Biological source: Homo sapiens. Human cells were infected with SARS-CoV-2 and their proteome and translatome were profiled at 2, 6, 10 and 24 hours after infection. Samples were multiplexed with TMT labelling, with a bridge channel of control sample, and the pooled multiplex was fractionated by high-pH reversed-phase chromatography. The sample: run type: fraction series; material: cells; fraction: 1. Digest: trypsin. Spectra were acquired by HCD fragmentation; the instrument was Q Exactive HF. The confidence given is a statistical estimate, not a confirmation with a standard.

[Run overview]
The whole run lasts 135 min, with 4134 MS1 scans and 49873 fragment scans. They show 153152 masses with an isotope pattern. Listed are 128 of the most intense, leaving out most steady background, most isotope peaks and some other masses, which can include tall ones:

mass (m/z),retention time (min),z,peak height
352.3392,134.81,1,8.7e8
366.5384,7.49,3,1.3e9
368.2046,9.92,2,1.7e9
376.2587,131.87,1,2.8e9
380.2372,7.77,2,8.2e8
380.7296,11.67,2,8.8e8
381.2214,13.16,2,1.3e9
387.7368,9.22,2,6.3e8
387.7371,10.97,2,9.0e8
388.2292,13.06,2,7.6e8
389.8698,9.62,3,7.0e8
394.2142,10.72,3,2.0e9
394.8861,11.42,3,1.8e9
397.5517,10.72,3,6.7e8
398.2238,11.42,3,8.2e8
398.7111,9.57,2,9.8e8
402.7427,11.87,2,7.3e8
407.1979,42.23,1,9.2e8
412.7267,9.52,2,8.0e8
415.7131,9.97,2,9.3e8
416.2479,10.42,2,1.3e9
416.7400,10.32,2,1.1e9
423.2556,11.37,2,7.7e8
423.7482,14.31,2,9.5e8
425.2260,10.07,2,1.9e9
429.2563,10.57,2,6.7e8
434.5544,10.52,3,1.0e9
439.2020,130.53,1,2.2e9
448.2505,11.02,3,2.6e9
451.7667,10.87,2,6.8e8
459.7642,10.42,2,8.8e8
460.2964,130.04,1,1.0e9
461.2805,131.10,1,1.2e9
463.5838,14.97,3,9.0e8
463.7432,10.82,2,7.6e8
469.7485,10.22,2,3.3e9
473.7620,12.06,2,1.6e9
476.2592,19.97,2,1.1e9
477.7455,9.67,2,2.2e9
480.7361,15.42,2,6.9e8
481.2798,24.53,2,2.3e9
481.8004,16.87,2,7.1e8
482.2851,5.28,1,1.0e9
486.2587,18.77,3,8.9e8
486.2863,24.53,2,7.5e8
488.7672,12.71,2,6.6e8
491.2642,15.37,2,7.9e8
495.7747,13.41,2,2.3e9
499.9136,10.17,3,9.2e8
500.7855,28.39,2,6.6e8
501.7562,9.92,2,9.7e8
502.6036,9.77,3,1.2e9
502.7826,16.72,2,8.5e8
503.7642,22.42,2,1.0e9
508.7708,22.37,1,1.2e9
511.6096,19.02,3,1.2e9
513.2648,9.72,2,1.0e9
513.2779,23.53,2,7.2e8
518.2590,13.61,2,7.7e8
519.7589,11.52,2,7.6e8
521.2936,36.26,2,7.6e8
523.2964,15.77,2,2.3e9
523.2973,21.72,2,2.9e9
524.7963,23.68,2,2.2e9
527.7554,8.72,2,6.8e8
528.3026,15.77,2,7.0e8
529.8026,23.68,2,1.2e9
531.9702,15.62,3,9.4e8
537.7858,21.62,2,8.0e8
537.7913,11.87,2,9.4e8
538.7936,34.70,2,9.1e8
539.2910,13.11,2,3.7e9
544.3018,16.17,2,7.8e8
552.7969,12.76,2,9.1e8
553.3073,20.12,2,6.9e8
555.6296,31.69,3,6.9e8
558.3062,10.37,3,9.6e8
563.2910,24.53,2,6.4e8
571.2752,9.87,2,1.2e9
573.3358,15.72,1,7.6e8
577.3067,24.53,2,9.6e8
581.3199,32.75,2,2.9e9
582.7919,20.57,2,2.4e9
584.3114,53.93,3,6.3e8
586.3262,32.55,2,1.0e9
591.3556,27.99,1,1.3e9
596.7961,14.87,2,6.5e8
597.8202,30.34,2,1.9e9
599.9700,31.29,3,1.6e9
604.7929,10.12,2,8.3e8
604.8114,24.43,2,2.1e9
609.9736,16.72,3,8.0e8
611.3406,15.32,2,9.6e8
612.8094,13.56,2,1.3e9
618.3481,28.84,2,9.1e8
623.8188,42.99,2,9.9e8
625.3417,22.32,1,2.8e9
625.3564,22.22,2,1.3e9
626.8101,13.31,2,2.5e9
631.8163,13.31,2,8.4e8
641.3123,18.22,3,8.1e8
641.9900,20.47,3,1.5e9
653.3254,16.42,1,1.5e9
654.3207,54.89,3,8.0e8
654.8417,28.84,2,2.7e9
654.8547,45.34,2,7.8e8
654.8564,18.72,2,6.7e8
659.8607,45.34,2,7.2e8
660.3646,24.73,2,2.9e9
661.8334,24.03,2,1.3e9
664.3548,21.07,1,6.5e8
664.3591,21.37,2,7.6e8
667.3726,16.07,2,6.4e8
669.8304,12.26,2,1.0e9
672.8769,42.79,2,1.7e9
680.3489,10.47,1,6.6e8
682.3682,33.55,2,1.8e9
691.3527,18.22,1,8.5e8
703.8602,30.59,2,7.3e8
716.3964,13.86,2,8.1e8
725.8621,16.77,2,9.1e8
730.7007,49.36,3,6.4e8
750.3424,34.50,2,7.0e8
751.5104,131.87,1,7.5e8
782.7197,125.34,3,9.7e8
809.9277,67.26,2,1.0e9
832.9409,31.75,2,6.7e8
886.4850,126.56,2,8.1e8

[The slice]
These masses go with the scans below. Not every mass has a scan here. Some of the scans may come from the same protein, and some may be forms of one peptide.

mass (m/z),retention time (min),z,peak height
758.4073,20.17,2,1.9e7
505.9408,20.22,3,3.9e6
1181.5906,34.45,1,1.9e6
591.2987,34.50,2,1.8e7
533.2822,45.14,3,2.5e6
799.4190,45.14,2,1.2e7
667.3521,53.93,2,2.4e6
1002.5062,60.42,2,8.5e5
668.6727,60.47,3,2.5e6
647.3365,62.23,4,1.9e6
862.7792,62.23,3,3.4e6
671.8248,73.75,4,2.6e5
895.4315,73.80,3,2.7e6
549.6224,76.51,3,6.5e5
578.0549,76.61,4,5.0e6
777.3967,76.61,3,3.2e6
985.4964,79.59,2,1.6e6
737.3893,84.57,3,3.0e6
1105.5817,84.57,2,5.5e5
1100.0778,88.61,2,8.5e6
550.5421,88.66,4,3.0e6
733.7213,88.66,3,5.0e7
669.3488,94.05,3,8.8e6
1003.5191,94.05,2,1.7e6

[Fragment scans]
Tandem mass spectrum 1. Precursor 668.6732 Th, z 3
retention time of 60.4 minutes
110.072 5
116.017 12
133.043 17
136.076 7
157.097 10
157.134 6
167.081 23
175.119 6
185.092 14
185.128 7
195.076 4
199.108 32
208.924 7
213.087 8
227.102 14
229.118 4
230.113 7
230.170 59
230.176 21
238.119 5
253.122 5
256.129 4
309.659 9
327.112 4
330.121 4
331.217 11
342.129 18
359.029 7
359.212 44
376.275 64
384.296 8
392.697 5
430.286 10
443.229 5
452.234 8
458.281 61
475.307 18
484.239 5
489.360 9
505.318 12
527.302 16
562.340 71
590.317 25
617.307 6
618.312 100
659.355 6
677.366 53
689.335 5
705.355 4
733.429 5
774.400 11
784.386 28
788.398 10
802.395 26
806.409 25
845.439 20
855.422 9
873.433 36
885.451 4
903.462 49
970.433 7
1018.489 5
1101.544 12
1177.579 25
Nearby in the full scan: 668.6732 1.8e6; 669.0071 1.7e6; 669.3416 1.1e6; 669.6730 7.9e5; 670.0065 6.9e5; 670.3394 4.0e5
Peaks accounted for: 376.275 -> y1 +K(tmt) | 505.318 -> y2 +E | 562.340 -> y3 +G | 677.366 -> y4 +D | 806.409 -> y5 +E | 903.462 -> y6 +P | 452.234 -> y6^2 | 1018.489 -> y7 +D | 359.212 -> b1 +(tmt)-E | 458.281 -> b2 +V | 618.312 -> b3 +C(cam) | 802.395 -> b5 +PS | 873.433 -> b6 +A | 1101.544 -> b8 +ID | 659.355 -> y4-18 | 788.398 -> y5-18 | 885.451 -> y6-18 | 443.229 -> y6-18^2 | 784.386 -> b5-18 | 855.422 -> b6-18 | 331.217 -> a1 | 430.286 -> a2 | 590.317 -> a3 | 774.400 -> a5 | 845.439 -> a6 | 157.097 -> int PS-28 | 157.134 -> int AI-28 | 167.081 -> int PS-18 | 185.092 -> int PS | 185.128 -> int AI | 199.108 -> int PE-28 | 213.087 -> int DP | 227.102 -> int PE | 229.118 -> int ID | 238.119 -> int PSA-18 | 256.129 -> int PSA | 342.129 -> int DPE | 484.239 -> int PSAID | 133.043 -> imm(C(cam)) | 230.170 -> cleaved tag
Proposed peptides:
1) (tmt)-EVC(cam)PSAIDPEDGEK(tmt) (99%)
Protein: Autophagy protein 5 (ATG5, Q9H1Y0)

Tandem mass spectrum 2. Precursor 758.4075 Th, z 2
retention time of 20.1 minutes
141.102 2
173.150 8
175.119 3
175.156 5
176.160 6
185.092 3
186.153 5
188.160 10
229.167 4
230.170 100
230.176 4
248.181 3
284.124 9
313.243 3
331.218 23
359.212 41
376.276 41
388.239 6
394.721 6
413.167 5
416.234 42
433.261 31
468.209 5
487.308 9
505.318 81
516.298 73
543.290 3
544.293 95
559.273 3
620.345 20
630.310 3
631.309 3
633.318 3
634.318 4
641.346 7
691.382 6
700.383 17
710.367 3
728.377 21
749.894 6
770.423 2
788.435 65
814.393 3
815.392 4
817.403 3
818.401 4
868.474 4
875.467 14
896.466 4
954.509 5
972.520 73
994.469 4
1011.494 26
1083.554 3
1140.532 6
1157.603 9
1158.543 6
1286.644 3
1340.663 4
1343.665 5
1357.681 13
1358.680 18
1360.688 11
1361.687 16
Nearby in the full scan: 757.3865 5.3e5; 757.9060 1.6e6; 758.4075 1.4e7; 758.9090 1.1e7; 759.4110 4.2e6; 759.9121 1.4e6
Peaks accounted for: 376.276 -> y1 +K(tmt) | 505.318 -> y2 +E | 620.345 -> y3 +D | 691.382 -> y4 +A | 788.435 -> y5 +P | 394.721 -> y5^2 | 875.467 -> y6 +S | 972.520 -> y7 +P | 1157.603 -> y9 +GQ | 359.212 -> b1 +(tmt)-E | 416.234 -> b2 +G | 544.293 -> b3 +Q | 641.346 -> b4 +P | 728.377 -> b5 +S | 896.466 -> b7 +PA | 1011.494 -> b8 +D | 1140.532 -> b9 +E | 487.308 -> y2-18 | 770.423 -> y5-18 | 954.509 -> y7-18 | 1083.554 -> y8-17 | 710.367 -> b5-18 | 994.469 -> b8-17 | 331.218 -> a1 | 388.239 -> a2 | 516.298 -> a3 | 700.383 -> a5 | 868.474 -> a7 | 749.894 -> precursor-17^2 | 185.092 -> int PS | 284.124 -> int PAD | 413.167 -> int PADE | 468.209 -> int PSPAD | 230.170 -> cleaved tag
Proposed peptides:
1) (tmt)-EGQPSPADEK(tmt) (99%)
Protein: Vacuolar protein sorting-associated protein 4B (VPS4B, O75351)

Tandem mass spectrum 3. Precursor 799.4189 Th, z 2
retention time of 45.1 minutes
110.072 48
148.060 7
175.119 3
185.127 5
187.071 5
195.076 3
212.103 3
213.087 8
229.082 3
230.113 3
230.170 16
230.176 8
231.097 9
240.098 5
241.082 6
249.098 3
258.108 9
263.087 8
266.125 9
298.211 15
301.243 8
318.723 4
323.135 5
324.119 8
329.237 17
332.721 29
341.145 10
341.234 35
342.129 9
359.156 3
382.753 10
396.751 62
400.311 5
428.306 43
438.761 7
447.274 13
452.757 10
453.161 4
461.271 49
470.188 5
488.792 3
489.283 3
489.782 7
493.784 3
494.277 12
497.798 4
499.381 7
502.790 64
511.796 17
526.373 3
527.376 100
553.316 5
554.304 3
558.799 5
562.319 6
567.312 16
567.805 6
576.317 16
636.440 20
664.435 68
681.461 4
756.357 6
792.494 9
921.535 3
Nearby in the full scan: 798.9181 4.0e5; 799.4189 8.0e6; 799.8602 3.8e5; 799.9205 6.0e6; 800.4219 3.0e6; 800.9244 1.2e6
Peaks accounted for: 148.060 -> y1 +E | 263.087 -> y2 +D | 329.237 -> b1 +(tmt)-V | 428.306 -> b2 +V | 527.376 -> b3 +V | 664.435 -> b4 +H | 792.494 -> b5 +Q | 921.535 -> b6 +E | 461.271 -> b6^2 | 511.796 -> b7^2 +T | 576.317 -> b8^2 +E | 452.757 -> b6-17^2 | 502.790 -> b7-18^2 | 567.312 -> b8-18^2 | 567.805 -> b8-17^2 | 301.243 -> a1 | 400.311 -> a2 | 499.381 -> a3 | 636.440 -> a4 | 185.127 -> int IA | 187.071 -> int AD | 213.087 -> int ET-18 | 230.113 -> int QE-28 | 231.097 -> int ET | 240.098 -> int QE-18 | 258.108 -> int QE | 266.125 -> int HQ | 341.145 -> int QET-18 | 359.156 -> int QET | 110.072 -> imm(H) | 230.170 -> cleaved tag
Proposed peptides:
1) (tmt)-VVVHQETEIADE (99%)
Protein: Protein 4.1 (EPB41, P11171)

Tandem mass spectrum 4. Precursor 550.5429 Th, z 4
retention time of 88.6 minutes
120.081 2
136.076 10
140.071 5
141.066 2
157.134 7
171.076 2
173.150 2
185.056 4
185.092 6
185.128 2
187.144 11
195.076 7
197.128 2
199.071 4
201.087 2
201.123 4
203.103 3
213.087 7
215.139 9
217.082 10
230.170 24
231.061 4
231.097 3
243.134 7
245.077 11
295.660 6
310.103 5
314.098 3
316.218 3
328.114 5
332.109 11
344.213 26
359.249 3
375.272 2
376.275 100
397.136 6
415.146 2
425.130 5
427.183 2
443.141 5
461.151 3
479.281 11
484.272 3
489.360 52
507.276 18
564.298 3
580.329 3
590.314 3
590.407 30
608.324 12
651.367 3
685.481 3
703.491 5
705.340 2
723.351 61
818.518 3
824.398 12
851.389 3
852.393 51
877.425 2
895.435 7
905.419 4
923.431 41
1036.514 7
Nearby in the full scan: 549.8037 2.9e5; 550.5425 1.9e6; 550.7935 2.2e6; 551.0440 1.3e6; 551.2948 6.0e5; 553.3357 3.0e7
Peaks accounted for: 376.275 -> y1 +K(tmt) | 489.360 -> y2 +I | 590.407 -> y3 +T | 703.491 -> y4 +L | 818.518 -> y5 +D | 344.213 -> b1 +(tmt)-N | 507.276 -> b2 +Y | 608.324 -> b3 +T | 723.351 -> b4 +D | 852.393 -> b5 +E | 923.431 -> b6 +A | 1036.514 -> b7 +I | 359.249 -> y1-17 | 685.481 -> y4-18 | 590.314 -> b3-18 | 705.340 -> b4-18 | 905.419 -> b6-18 | 316.218 -> a1 | 479.281 -> a2 | 580.329 -> a3 | 824.398 -> a5 | 895.435 -> a6 | 157.134 -> int AI-28 | 185.128 -> int AI | 187.144 -> int LT-28 | 197.128 -> int LT-18 | 199.071 -> int TD-18 | 201.087 -> int EA | 203.103 -> int ET-28 | 213.087 -> int ET-18 | 215.139 -> int LT | 217.082 -> int TD | 231.061 -> int DD | 231.097 -> int ET | 243.134 -> int IE | 245.077 -> int DE | 314.098 -> int TDD-18 | 332.109 -> int TDD | 461.151 -> int ETDD | 136.076 -> imm(Y) | 230.170 -> cleaved tag
Proposed peptides:
1) (tmt)-NYTDEAIETDDLTIK(tmt) (99%)
Protein: Proteasome subunit alpha type-7 (PSMA7, O14818)

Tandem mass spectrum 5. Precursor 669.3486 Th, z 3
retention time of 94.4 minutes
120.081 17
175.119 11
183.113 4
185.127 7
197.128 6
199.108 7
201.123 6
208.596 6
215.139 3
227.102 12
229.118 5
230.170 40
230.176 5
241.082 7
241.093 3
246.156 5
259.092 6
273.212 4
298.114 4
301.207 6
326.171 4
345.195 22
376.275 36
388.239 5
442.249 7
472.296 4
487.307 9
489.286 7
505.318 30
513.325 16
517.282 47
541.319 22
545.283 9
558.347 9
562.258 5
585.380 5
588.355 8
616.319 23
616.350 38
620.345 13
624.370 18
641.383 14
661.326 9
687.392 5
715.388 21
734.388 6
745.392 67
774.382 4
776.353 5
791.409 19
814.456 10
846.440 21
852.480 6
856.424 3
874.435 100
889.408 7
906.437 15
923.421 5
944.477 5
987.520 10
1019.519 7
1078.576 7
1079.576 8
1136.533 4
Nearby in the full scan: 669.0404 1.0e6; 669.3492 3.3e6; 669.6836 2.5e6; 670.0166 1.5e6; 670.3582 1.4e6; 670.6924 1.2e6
Peaks accounted for: 376.275 -> y1 +K(tmt) | 505.318 -> y2 +E | 620.345 -> y3 +D | 734.388 -> y4 +N | 791.409 -> y5 +G | 906.437 -> y6 +D | 1019.519 -> y7 +L | 301.207 -> b1 +(tmt)-A | 388.239 -> b2 +S | 517.282 -> b3 +E | 616.350 -> b4 +V | 745.392 -> b5 +E | 874.435 -> b6 +E | 987.520 -> b7 +I | 487.307 -> y2-18 | 774.382 -> y5-17 | 889.408 -> y6-17 | 856.424 -> b6-18 | 273.212 -> a1 | 489.286 -> a3 | 588.355 -> a4 | 846.440 -> a6 | 201.123 -> int EV-28 | 229.118 -> int EV | 241.082 -> int EE-18 | 259.092 -> int EE | 230.170 -> cleaved tag
Proposed peptides:
1) (tmt)-ASEVEEILDGNDEK(tmt) (99%)
Protein: SWI/SNF-related matrix-associated actin-dependent regulator of chromatin subfamily B member 1 (SMARCB1, Q12824)

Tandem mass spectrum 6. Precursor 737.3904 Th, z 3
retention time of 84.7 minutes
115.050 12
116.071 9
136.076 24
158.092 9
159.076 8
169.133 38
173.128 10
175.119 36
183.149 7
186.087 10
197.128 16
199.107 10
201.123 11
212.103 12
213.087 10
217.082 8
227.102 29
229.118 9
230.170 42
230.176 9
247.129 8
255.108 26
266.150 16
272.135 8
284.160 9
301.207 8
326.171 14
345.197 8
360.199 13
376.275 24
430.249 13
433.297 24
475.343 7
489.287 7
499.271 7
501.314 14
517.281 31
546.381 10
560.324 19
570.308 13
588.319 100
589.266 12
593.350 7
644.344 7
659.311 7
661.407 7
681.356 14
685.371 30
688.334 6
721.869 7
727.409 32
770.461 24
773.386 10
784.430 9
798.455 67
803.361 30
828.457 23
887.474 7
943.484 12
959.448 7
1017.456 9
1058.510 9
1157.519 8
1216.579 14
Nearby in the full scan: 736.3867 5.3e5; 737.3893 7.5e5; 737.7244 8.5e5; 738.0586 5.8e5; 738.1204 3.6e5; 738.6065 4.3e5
Peaks accounted for: 175.119 -> y1 +R | 501.314 -> y4 +VLN | 727.409 -> y6 +PE | 828.457 -> y7 +T | 943.484 -> y8 +D | 1058.510 -> y9 +D | 1216.579 -> y11 +SA | 301.207 -> b1 +(tmt)-A | 430.249 -> b2 +E | 517.281 -> b3 +S | 588.319 -> b4 +A | 685.371 -> b5 +P | 798.455 -> b6 +L | 158.092 -> y1-17 | 272.135 -> y2-17 | 499.271 -> b3-18 | 570.308 -> b4-18 | 489.287 -> a3 | 560.324 -> a4 | 770.461 -> a6 | 159.076 -> int SA | 169.133 -> int PV-28 | 197.128 -> int PV | 199.107 -> int TP | 201.123 -> int EV-28 | 217.082 -> int ES | 227.102 -> int PE | 229.118 -> int EV | 266.150 -> int PVS-18 | 284.160 -> int PVS | 326.171 -> int PEV | 230.170 -> cleaved tag
Proposed peptides:
1) (tmt)-AESAPLPVSADDTPEVLNR (99%)
Protein: Phosphatidate cytidylyltransferase 2 (CDS2, O95674)

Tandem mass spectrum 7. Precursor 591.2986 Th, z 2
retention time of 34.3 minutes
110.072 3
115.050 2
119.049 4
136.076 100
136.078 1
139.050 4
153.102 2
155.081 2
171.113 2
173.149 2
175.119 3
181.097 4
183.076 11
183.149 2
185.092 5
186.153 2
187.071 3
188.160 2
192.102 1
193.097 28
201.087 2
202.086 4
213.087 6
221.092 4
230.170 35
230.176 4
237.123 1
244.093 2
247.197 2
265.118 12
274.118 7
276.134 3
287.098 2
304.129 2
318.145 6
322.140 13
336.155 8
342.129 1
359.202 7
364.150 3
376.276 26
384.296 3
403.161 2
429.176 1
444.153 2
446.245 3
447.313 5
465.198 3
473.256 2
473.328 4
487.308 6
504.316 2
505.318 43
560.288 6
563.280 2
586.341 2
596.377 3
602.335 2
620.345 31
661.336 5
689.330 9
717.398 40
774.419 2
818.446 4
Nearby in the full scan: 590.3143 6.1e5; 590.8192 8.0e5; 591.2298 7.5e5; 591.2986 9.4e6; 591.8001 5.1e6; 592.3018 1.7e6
Peaks accounted for: 376.276 -> y1 +K(tmt) | 505.318 -> y2 +E | 620.345 -> y3 +D | 717.398 -> y4 +P | 359.202 -> y4^2 | 818.446 -> y5 +T | 201.087 -> b2 +(ac)-TG | 364.150 -> b3 +Y | 465.198 -> b4 +T | 487.308 -> y2-18 | 602.335 -> y3-18 | 183.076 -> b2-18 | 336.155 -> a3 | 185.092 -> int PD-28 | 193.097 -> int GY-28 | 213.087 -> int PD | 221.092 -> int GY | 237.123 -> int YT-28 | 265.118 -> int YT | 304.129 -> int GYT-18 | 322.140 -> int GYT | 342.129 -> int PDE | 136.076 -> imm(Y) | 230.170 -> cleaved tag
Proposed peptides:
1) (ac)-TGYTPDEK(tmt) (99%)
Protein: NADH dehydrogenase [ubiquinone] 1 beta subcomplex subunit 6 (NDUFB6, O95139)

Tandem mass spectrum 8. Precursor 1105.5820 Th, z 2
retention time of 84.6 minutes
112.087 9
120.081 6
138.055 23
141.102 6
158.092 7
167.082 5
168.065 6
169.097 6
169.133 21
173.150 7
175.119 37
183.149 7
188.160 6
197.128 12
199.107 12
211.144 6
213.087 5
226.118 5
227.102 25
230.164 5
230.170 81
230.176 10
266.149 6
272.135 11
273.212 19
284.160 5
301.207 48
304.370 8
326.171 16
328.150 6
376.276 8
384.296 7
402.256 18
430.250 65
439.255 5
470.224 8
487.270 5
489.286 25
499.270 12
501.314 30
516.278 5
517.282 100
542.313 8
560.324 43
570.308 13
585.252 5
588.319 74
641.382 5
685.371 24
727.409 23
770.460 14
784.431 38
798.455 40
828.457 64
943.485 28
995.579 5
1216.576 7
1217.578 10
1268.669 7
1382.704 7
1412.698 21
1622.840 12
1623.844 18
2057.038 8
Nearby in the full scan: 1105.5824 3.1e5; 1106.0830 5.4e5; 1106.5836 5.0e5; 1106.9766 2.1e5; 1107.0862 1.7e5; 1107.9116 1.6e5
The same neutral mass as scan 6, at another charge and at about the same time. Shared peaks include that scan's b5, b6, y1, y4, y6, y7, y8 and y11.
Peaks accounted for: 175.119 -> y1 +R | 501.314 -> y4 +VLN | 727.409 -> y6 +PE | 828.457 -> y7 +T | 943.485 -> y8 +D | 1216.576 -> y11 +SAD | 1412.698 -> y13 +PV | 1622.840 -> y15 +PL | 301.207 -> b1 +(tmt)-A | 430.250 -> b2 +E | 517.282 -> b3 +S | 588.319 -> b4 +A | 685.371 -> b5 +P | 798.455 -> b6 +L | 1382.704 -> b12 | 158.092 -> y1-17 | 272.135 -> y2-17 | 499.270 -> b3-18 | 570.308 -> b4-18 | 273.212 -> a1 | 402.256 -> a2 | 489.286 -> a3 | 560.324 -> a4 | 770.460 -> a6 | 141.102 -> int AP-28 | 169.097 -> int AP | 169.133 -> int PV-28 | 183.149 -> int PL-28 | 197.128 -> int PV | 199.107 -> int TP | 211.144 -> int PL | 227.102 -> int PE | 266.149 -> int PVS-18 | 284.160 -> int PVS | 326.171 -> int PEV | 328.150 -> int TPE | 439.255 -> int PEVL | 470.224 -> int PVSAD | 585.252 -> int PVSADD | 112.087 -> imm(R-17) | 230.170 -> cleaved tag | 1217.578 -> y11 13C | 1623.844 -> y15 13C
Proposed peptides:
1) (tmt)-AESAPLPVSADDTPEVLNR (99%)
Protein: Phosphatidate cytidylyltransferase 2 (CDS2, O95674)

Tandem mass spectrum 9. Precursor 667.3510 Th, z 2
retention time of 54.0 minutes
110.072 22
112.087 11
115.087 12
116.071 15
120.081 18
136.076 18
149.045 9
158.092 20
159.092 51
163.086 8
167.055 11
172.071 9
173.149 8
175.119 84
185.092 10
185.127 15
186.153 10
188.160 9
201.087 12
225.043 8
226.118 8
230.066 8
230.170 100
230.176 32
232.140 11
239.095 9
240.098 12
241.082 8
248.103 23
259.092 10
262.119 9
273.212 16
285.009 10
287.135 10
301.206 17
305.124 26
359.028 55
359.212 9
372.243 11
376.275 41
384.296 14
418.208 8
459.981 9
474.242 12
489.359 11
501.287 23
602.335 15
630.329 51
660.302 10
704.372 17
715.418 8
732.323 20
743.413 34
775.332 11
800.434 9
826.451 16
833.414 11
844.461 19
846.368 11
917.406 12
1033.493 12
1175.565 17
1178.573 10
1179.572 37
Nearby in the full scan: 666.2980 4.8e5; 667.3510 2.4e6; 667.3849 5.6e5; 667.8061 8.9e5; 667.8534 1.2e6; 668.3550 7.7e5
Peaks accounted for: 175.119 -> y1 +R | 704.372 -> y5 | 833.414 -> y6 +E | 1033.493 -> y8 +AE | 301.206 -> b1 +(tmt)-A | 372.243 -> b2 +A | 501.287 -> b3 +E | 630.329 -> b4 +E | 743.413 -> b5 +L | 844.461 -> b6 +T | 158.092 -> y1-17 | 287.135 -> y2-17 | 826.451 -> b6-18 | 273.212 -> a1 | 602.335 -> a4 | 715.418 -> a5 | 112.087 -> imm(R-17) | 159.092 -> imm(W) | 230.170 -> cleaved tag
Proposed peptides:
1) (tmt)-AAEELTWER (99%)
Protein: E3 ubiquitin-protein ligase MARCHF6 (MARCHF6, O60337)

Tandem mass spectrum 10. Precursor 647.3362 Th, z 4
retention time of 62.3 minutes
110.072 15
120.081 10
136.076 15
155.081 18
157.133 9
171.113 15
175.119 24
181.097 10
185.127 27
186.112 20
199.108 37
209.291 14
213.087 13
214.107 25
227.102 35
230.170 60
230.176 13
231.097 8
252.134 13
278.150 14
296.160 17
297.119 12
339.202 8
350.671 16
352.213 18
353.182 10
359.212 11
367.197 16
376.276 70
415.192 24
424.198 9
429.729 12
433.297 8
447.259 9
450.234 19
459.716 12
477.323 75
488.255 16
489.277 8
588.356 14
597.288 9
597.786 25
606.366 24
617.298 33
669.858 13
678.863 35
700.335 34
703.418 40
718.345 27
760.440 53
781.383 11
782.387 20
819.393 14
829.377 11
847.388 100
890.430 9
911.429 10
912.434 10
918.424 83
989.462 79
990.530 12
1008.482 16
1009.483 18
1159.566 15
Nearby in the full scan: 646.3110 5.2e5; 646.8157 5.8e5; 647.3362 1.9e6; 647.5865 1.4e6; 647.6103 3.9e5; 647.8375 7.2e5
Peaks accounted for: 376.276 -> y1 +K(tmt) | 477.323 -> y2 +T | 606.366 -> y3 +E | 703.418 -> y4 +P | 352.213 -> y4^2 | 760.440 -> y5 +G | 990.530 -> y7 +TE | 678.863 -> y11^2 | 359.212 -> b1 +(tmt)-E | 488.255 -> b2 +E | 617.298 -> b3 +E | 718.345 -> b4 +T | 847.388 -> b5 +E | 918.424 -> b6 +A | 989.462 -> b7 +A | 1159.566 -> b9 +IG | 588.356 -> y3-18 | 669.858 -> y11-18^2 | 700.335 -> b4-18 | 829.377 -> b5-18 | 819.393 -> a5 | 890.430 -> a6 | 155.081 -> int GP | 157.133 -> int AI-28 | 171.113 -> int IG | 181.097 -> int PT-18 | 185.127 -> int AI | 199.108 -> int PT | 213.087 -> int ET-18 | 227.102 -> int PE | 231.097 -> int ET | 278.150 -> int PPT-18 | 296.160 -> int PPT | 339.202 -> int IGAP | 367.197 -> int APPT | 597.288 -> int PPTATE | 230.170 -> cleaved tag
Proposed peptides:
1) (tmt)-EEETEAAIGAPPTATEGPETK(tmt) (99%)
Protein: Transcription intermediary factor 1-beta (TRIM28, Q13263)

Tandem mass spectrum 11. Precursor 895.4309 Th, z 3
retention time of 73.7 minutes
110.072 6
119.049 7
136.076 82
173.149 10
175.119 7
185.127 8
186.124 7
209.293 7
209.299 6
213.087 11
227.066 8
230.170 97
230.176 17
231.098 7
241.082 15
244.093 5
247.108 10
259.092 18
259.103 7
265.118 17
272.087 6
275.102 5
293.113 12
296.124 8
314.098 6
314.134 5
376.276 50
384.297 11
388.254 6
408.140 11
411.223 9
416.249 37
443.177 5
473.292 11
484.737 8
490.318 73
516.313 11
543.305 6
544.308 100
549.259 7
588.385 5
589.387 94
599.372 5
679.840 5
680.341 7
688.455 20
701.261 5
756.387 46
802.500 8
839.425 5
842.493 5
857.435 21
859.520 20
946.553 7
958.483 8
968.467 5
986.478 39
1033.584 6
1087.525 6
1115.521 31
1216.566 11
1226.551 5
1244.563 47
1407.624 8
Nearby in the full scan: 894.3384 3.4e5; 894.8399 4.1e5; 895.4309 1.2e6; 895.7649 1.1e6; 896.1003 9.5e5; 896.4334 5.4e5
Peaks accounted for: 376.276 -> y1 +K(tmt) | 490.318 -> y2 +N | 589.387 -> y3 +V | 688.455 -> y4 +V | 802.500 -> y5 +N | 859.520 -> y6 +G | 946.553 -> y7 +S | 1033.584 -> y8 +S | 416.249 -> b1 +(tmt)-W | 544.308 -> b2 +Q | 756.387 -> b4 +PD | 857.435 -> b5 +T | 986.478 -> b6 +E | 1115.521 -> b7 +E | 1244.563 -> b8 +E | 1407.624 -> b9 +Y | 473.292 -> y2-17 | 842.493 -> y6-17 | 839.425 -> b5-18 | 968.467 -> b6-18 | 1226.551 -> b8-18 | 388.254 -> a1 | 516.313 -> a2 | 958.483 -> a6 | 1087.525 -> a7 | 1216.566 -> a8 | 213.087 -> int PD | 231.098 -> int TE | 241.082 -> int EE-18 | 259.092 -> int EE | 259.103 -> int SGN | 265.118 -> int EY-28 | 275.102 -> int EY-18 | 293.113 -> int EY | 296.124 -> int PDT-18 | 314.134 -> int PDT | 408.140 -> int YED | 443.177 -> int PDTE | 701.261 -> int PDTEEE | 136.076 -> imm(Y) | 230.170 -> cleaved tag
Proposed peptides:
1) (tmt)-WQPDTEEEYEDSSGNVVNK(tmt) (99%)
Protein: Splicing factor 3A subunit 3 (SF3A3, Q12874)

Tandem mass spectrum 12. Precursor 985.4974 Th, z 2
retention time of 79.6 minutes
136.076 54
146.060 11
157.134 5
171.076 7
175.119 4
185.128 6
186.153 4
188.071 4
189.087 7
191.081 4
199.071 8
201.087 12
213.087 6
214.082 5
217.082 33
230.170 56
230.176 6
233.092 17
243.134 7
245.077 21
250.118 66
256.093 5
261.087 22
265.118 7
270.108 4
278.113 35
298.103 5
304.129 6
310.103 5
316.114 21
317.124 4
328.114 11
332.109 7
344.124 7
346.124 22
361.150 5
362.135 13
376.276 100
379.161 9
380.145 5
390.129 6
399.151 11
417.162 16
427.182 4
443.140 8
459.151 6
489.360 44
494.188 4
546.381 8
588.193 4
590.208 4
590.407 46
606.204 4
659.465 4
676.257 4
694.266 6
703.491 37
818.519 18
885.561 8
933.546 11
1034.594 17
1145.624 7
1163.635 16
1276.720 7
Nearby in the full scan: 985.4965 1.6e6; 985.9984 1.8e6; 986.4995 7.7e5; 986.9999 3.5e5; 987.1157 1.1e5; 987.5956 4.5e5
Compared with scan 4, this peptide measures about 229.16 Da lighter. Shared peaks include that scan's y1, y2, y3, y4 and y5. Shifted by that mass: scan 4's b2 to 278.113, b3 to 379.161, b4 to 494.188, b6 to 694.266.
Peaks accounted for: 376.276 -> y1 +K(tmt) | 489.360 -> y2 +I | 590.407 -> y3 +T | 703.491 -> y4 +L | 818.519 -> y5 +D | 933.546 -> y6 +D | 1034.594 -> y7 +T | 1163.635 -> y8 +E | 1276.720 -> y9 +I | 278.113 -> b2 +NY | 379.161 -> b3 +T | 494.188 -> b4 +D | 694.266 -> b6 +EA | 1145.624 -> y8-18 | 261.087 -> b2-17 | 361.150 -> b3-18 | 362.135 -> b3-17 | 606.204 -> b5-17 | 676.257 -> b6-18 | 250.118 -> a2 | 157.134 -> int AI-28 | 185.128 -> int AI | 189.087 -> int TD-28 | 199.071 -> int TD-18 | 201.087 -> int EA | 217.082 -> int TD | 243.134 -> int IE | 245.077 -> int DE | 265.118 -> int YT | 298.103 -> int DEA-18 | 316.114 -> int DEA | 328.114 -> int TDE-18 | 332.109 -> int TDD | 346.124 -> int TDE | 380.145 -> int YTD | 417.162 -> int TDEA | 136.076 -> imm(Y) | 230.170 -> cleaved tag
Proposed peptides:
1) NYTDEAIETDDLTIK(tmt) (99%)
Protein: Proteasome subunit alpha type-7 (PSMA7, O14818)

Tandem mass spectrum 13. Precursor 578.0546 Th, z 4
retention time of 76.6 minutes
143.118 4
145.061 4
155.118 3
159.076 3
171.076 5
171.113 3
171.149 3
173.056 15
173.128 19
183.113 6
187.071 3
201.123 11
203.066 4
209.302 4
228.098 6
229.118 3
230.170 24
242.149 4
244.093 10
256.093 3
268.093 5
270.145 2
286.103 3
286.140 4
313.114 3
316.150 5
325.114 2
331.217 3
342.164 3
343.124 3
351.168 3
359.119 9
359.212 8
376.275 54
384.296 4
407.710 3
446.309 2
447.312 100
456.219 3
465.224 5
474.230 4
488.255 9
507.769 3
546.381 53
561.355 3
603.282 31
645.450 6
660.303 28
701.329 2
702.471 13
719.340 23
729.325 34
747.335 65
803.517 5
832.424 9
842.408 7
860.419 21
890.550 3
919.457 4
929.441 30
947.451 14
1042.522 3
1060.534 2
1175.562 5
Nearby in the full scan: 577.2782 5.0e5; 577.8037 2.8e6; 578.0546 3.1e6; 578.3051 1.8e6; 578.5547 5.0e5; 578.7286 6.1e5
Peaks accounted for: 376.275 -> y1 +K(tmt) | 447.312 -> y2 +A | 546.381 -> y3 +V | 645.450 -> y4 +V | 702.471 -> y5 +G | 803.517 -> y6 +T | 890.550 -> y7 +S | 359.212 -> b1 +(tmt)-E | 488.255 -> b2 +E | 603.282 -> b3 +D | 660.303 -> b4 +G | 747.335 -> b5 +S | 860.419 -> b6 +L | 947.451 -> b7 +S | 1060.534 -> b8 +L | 1175.562 -> b9 +D | 729.325 -> b5-18 | 842.408 -> b6-18 | 929.441 -> b7-18 | 1042.522 -> b8-18 | 331.217 -> a1 | 719.340 -> a5 | 832.424 -> a6 | 919.457 -> a7 | 143.118 -> int VA-28 | 145.061 -> int GS | 159.076 -> int TG | 171.113 -> int VA | 173.056 -> int DG | 173.128 -> int SL-28 | 183.113 -> int SL-18 | 187.071 -> int AD | 201.123 -> int SL | 203.066 -> int DS | 229.118 -> int LD | 244.093 -> int DGA | 286.140 -> int LDG | 316.150 -> int SLD | 359.119 -> int DGAD | 230.170 -> cleaved tag
Proposed peptides:
1) (tmt)-EEDGSLSLDGADSTGVVAK(tmt) at M+1 (99%)
Protein: Transcription intermediary factor 1-beta (TRIM28, Q13263)

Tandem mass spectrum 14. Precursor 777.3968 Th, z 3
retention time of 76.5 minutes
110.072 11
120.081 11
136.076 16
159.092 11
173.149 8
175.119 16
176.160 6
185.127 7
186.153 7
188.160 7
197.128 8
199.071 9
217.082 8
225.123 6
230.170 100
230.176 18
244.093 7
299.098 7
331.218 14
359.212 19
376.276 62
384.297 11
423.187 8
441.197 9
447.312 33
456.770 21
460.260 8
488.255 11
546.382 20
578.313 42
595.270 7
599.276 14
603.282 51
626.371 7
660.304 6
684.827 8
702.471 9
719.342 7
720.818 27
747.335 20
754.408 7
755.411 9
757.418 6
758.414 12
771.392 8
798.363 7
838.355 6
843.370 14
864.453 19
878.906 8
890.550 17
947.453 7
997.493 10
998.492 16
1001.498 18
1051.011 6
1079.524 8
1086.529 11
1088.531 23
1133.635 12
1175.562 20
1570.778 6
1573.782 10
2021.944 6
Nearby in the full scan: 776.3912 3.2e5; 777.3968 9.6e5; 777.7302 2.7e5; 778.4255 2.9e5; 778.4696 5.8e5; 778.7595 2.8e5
Peaks accounted for: 376.276 -> y1 +K(tmt) | 447.312 -> y2 +A | 546.382 -> y3 +V | 702.471 -> y5 +GV | 890.550 -> y7 +ST | 578.313 -> y10^2 +GAD(na) | 864.453 -> y16^2 | 359.212 -> b1 +(tmt)-E | 488.255 -> b2 +E | 603.282 -> b3 +D | 660.304 -> b4 +G | 747.335 -> b5 +S | 947.453 -> b7 +LS | 1175.562 -> b9 +LD | 331.218 -> a1 | 460.260 -> a2 | 719.342 -> a5 | 771.392 -> precursor-18^3 | 244.093 -> int DGA | 230.170 -> cleaved tag
Proposed peptides:
1) (tmt)-EEDGSLSLDGADSTGVVAK(tmt) and a sodium ion in place of a proton (+21.982 Da), position not fixed by the fragments (90%)
Protein: Transcription intermediary factor 1-beta (TRIM28, Q13263)

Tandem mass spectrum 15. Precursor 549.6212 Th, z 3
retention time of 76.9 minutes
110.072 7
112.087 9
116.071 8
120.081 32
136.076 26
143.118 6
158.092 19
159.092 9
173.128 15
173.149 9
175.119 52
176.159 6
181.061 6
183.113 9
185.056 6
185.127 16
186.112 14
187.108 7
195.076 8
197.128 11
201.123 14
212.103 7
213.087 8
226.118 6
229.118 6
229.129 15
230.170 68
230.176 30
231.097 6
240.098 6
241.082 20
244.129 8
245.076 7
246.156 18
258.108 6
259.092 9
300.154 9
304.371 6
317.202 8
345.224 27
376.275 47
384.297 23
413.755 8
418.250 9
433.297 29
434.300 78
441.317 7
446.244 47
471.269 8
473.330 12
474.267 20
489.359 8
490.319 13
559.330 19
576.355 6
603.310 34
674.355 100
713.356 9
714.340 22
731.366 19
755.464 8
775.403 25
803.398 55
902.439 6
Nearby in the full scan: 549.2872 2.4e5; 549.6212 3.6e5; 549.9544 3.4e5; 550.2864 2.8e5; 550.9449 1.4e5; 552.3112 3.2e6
Peaks accounted for: 175.119 -> y1 +R | 246.156 -> y2 +A | 345.224 -> y3 +V | 474.267 -> y4 +E | 603.310 -> y5 +E | 731.366 -> y6 +Q | 317.202 -> b1 +(tmt)-S | 446.244 -> b2 +E | 559.330 -> b3 +L | 674.355 -> b4 +D | 803.398 -> b5 +E | 158.092 -> y1-17 | 229.129 -> y2-17 | 713.356 -> y6-18 | 714.340 -> y6-17 | 418.250 -> a2 | 775.403 -> a5 | 201.123 -> int LD-28 | 229.118 -> int LD | 231.097 -> int EE-28 | 240.098 -> int QE-18 | 241.082 -> int EE-18 | 245.076 -> int DE | 258.108 -> int QE | 259.092 -> int EE | 300.154 -> int EVA | 112.087 -> imm(R-17) | 230.170 -> cleaved tag
Proposed peptides:
1) (tmt)-SELDELQEEVAR (99%)
Protein: Ubiquitin carboxyl-terminal hydrolase 54 (USP54, Q70EL1)

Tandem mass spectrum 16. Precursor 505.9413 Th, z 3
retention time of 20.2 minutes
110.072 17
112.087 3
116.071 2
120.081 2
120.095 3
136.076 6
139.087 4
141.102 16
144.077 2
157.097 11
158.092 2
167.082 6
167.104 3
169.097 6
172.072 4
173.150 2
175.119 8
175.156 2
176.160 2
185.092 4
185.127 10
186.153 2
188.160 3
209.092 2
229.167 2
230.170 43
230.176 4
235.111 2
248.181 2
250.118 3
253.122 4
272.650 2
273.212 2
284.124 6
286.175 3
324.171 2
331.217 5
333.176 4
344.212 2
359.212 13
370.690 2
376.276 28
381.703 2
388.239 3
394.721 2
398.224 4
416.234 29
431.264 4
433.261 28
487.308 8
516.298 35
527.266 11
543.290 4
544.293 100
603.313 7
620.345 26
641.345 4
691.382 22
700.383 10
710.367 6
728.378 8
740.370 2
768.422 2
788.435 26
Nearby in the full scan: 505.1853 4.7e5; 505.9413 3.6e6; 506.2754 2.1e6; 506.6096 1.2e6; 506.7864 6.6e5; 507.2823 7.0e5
Same neutral mass as scan 2, in a different charge state and at about the same time. The peaks in common include that scan's b3, b4, b5, y1, y3, y4, y5 and y5^2.
Peaks accounted for: 376.276 -> y1 +K(tmt) | 620.345 -> y3 +DE | 691.382 -> y4 +A | 788.435 -> y5 +P | 394.721 -> y5^2 | 359.212 -> b1 +(tmt)-E | 416.234 -> b2 +G | 544.293 -> b3 +Q | 641.345 -> b4 +P | 728.378 -> b5 +S | 487.308 -> y2-18 | 603.313 -> y3-17 | 398.224 -> b2-18 | 527.266 -> b3-17 | 710.367 -> b5-18 | 331.217 -> a1 | 388.239 -> a2 | 516.298 -> a3 | 700.383 -> a5 | 141.102 -> int PA-28 | 157.097 -> int PS-28 | 167.082 -> int PS-18 | 169.097 -> int PA | 185.092 -> int PS | 284.124 -> int PAD | 230.170 -> cleaved tag
Proposed peptides:
1) (tmt)-EGQPSPADEK(tmt) (99%)
Protein: Vacuolar protein sorting-associated protein 4B (VPS4B, O75351)

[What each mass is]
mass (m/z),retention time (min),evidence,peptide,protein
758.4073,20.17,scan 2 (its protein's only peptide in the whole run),(tmt)-EGQPSPADEK(tmt),VPS4B (rests on one peptide)
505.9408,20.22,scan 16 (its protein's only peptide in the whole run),(tmt)-EGQPSPADEK(tmt),VPS4B (rests on one peptide)
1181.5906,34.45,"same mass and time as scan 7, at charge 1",(ac)-TGYTPDEK(tmt),NDUFB6
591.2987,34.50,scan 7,(ac)-TGYTPDEK(tmt),NDUFB6
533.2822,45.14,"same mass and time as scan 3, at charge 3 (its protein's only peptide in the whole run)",(tmt)-VVVHQETEIADE,EPB41 (rests on one peptide)
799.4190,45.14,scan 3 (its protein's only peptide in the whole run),(tmt)-VVVHQETEIADE,EPB41 (rests on one peptide)
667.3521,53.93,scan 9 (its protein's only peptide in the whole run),(tmt)-AAEELTWER,MARCHF6 (rests on one peptide)
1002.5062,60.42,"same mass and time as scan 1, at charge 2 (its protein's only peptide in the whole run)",(tmt)-EVC(cam)PSAIDPEDGEK(tmt),ATG5 (rests on one peptide)
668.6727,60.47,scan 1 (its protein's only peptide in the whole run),(tmt)-EVC(cam)PSAIDPEDGEK(tmt),ATG5 (rests on one peptide)
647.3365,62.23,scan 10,(tmt)-EEETEAAIGAPPTATEGPETK(tmt),TRIM28
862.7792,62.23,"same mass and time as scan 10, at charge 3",(tmt)-EEETEAAIGAPPTATEGPETK(tmt),TRIM28
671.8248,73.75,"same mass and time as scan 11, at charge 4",(tmt)-WQPDTEEEYEDSSGNVVNK(tmt),SF3A3
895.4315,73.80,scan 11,(tmt)-WQPDTEEEYEDSSGNVVNK(tmt),SF3A3
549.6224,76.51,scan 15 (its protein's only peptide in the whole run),(tmt)-SELDELQEEVAR,USP54 (rests on one peptide)
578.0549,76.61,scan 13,(tmt)-EEDGSLSLDGADSTGVVAK(tmt) at M+1,TRIM28
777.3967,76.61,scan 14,"(tmt)-EEDGSLSLDGADSTGVVAK(tmt) plus a sodium ion in place of a proton (+21.982 Da), site not determined",TRIM28
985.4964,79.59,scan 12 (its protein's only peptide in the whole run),NYTDEAIETDDLTIK(tmt),PSMA7 (rests on one peptide)
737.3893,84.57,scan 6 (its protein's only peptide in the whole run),(tmt)-AESAPLPVSADDTPEVLNR,CDS2 (rests on one peptide)
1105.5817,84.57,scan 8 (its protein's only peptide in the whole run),(tmt)-AESAPLPVSADDTPEVLNR,CDS2 (rests on one peptide)
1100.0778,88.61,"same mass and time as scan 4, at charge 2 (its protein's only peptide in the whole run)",(tmt)-NYTDEAIETDDLTIK(tmt),PSMA7 (rests on one peptide)
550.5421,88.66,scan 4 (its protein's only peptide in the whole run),(tmt)-NYTDEAIETDDLTIK(tmt),PSMA7 (rests on one peptide)
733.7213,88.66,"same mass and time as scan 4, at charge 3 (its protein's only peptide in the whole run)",(tmt)-NYTDEAIETDDLTIK(tmt),PSMA7 (rests on one peptide)
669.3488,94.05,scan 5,(tmt)-ASEVEEILDGNDEK(tmt),SMARCB1
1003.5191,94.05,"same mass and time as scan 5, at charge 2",(tmt)-ASEVEEILDGNDEK(tmt),SMARCB1

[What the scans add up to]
- Scans 10, 13 and 14: 2 peptides of Transcription intermediary factor 1-beta (TRIM28, Q13263). These scans cover residues 555-575 and 677-695 of its 835 residues.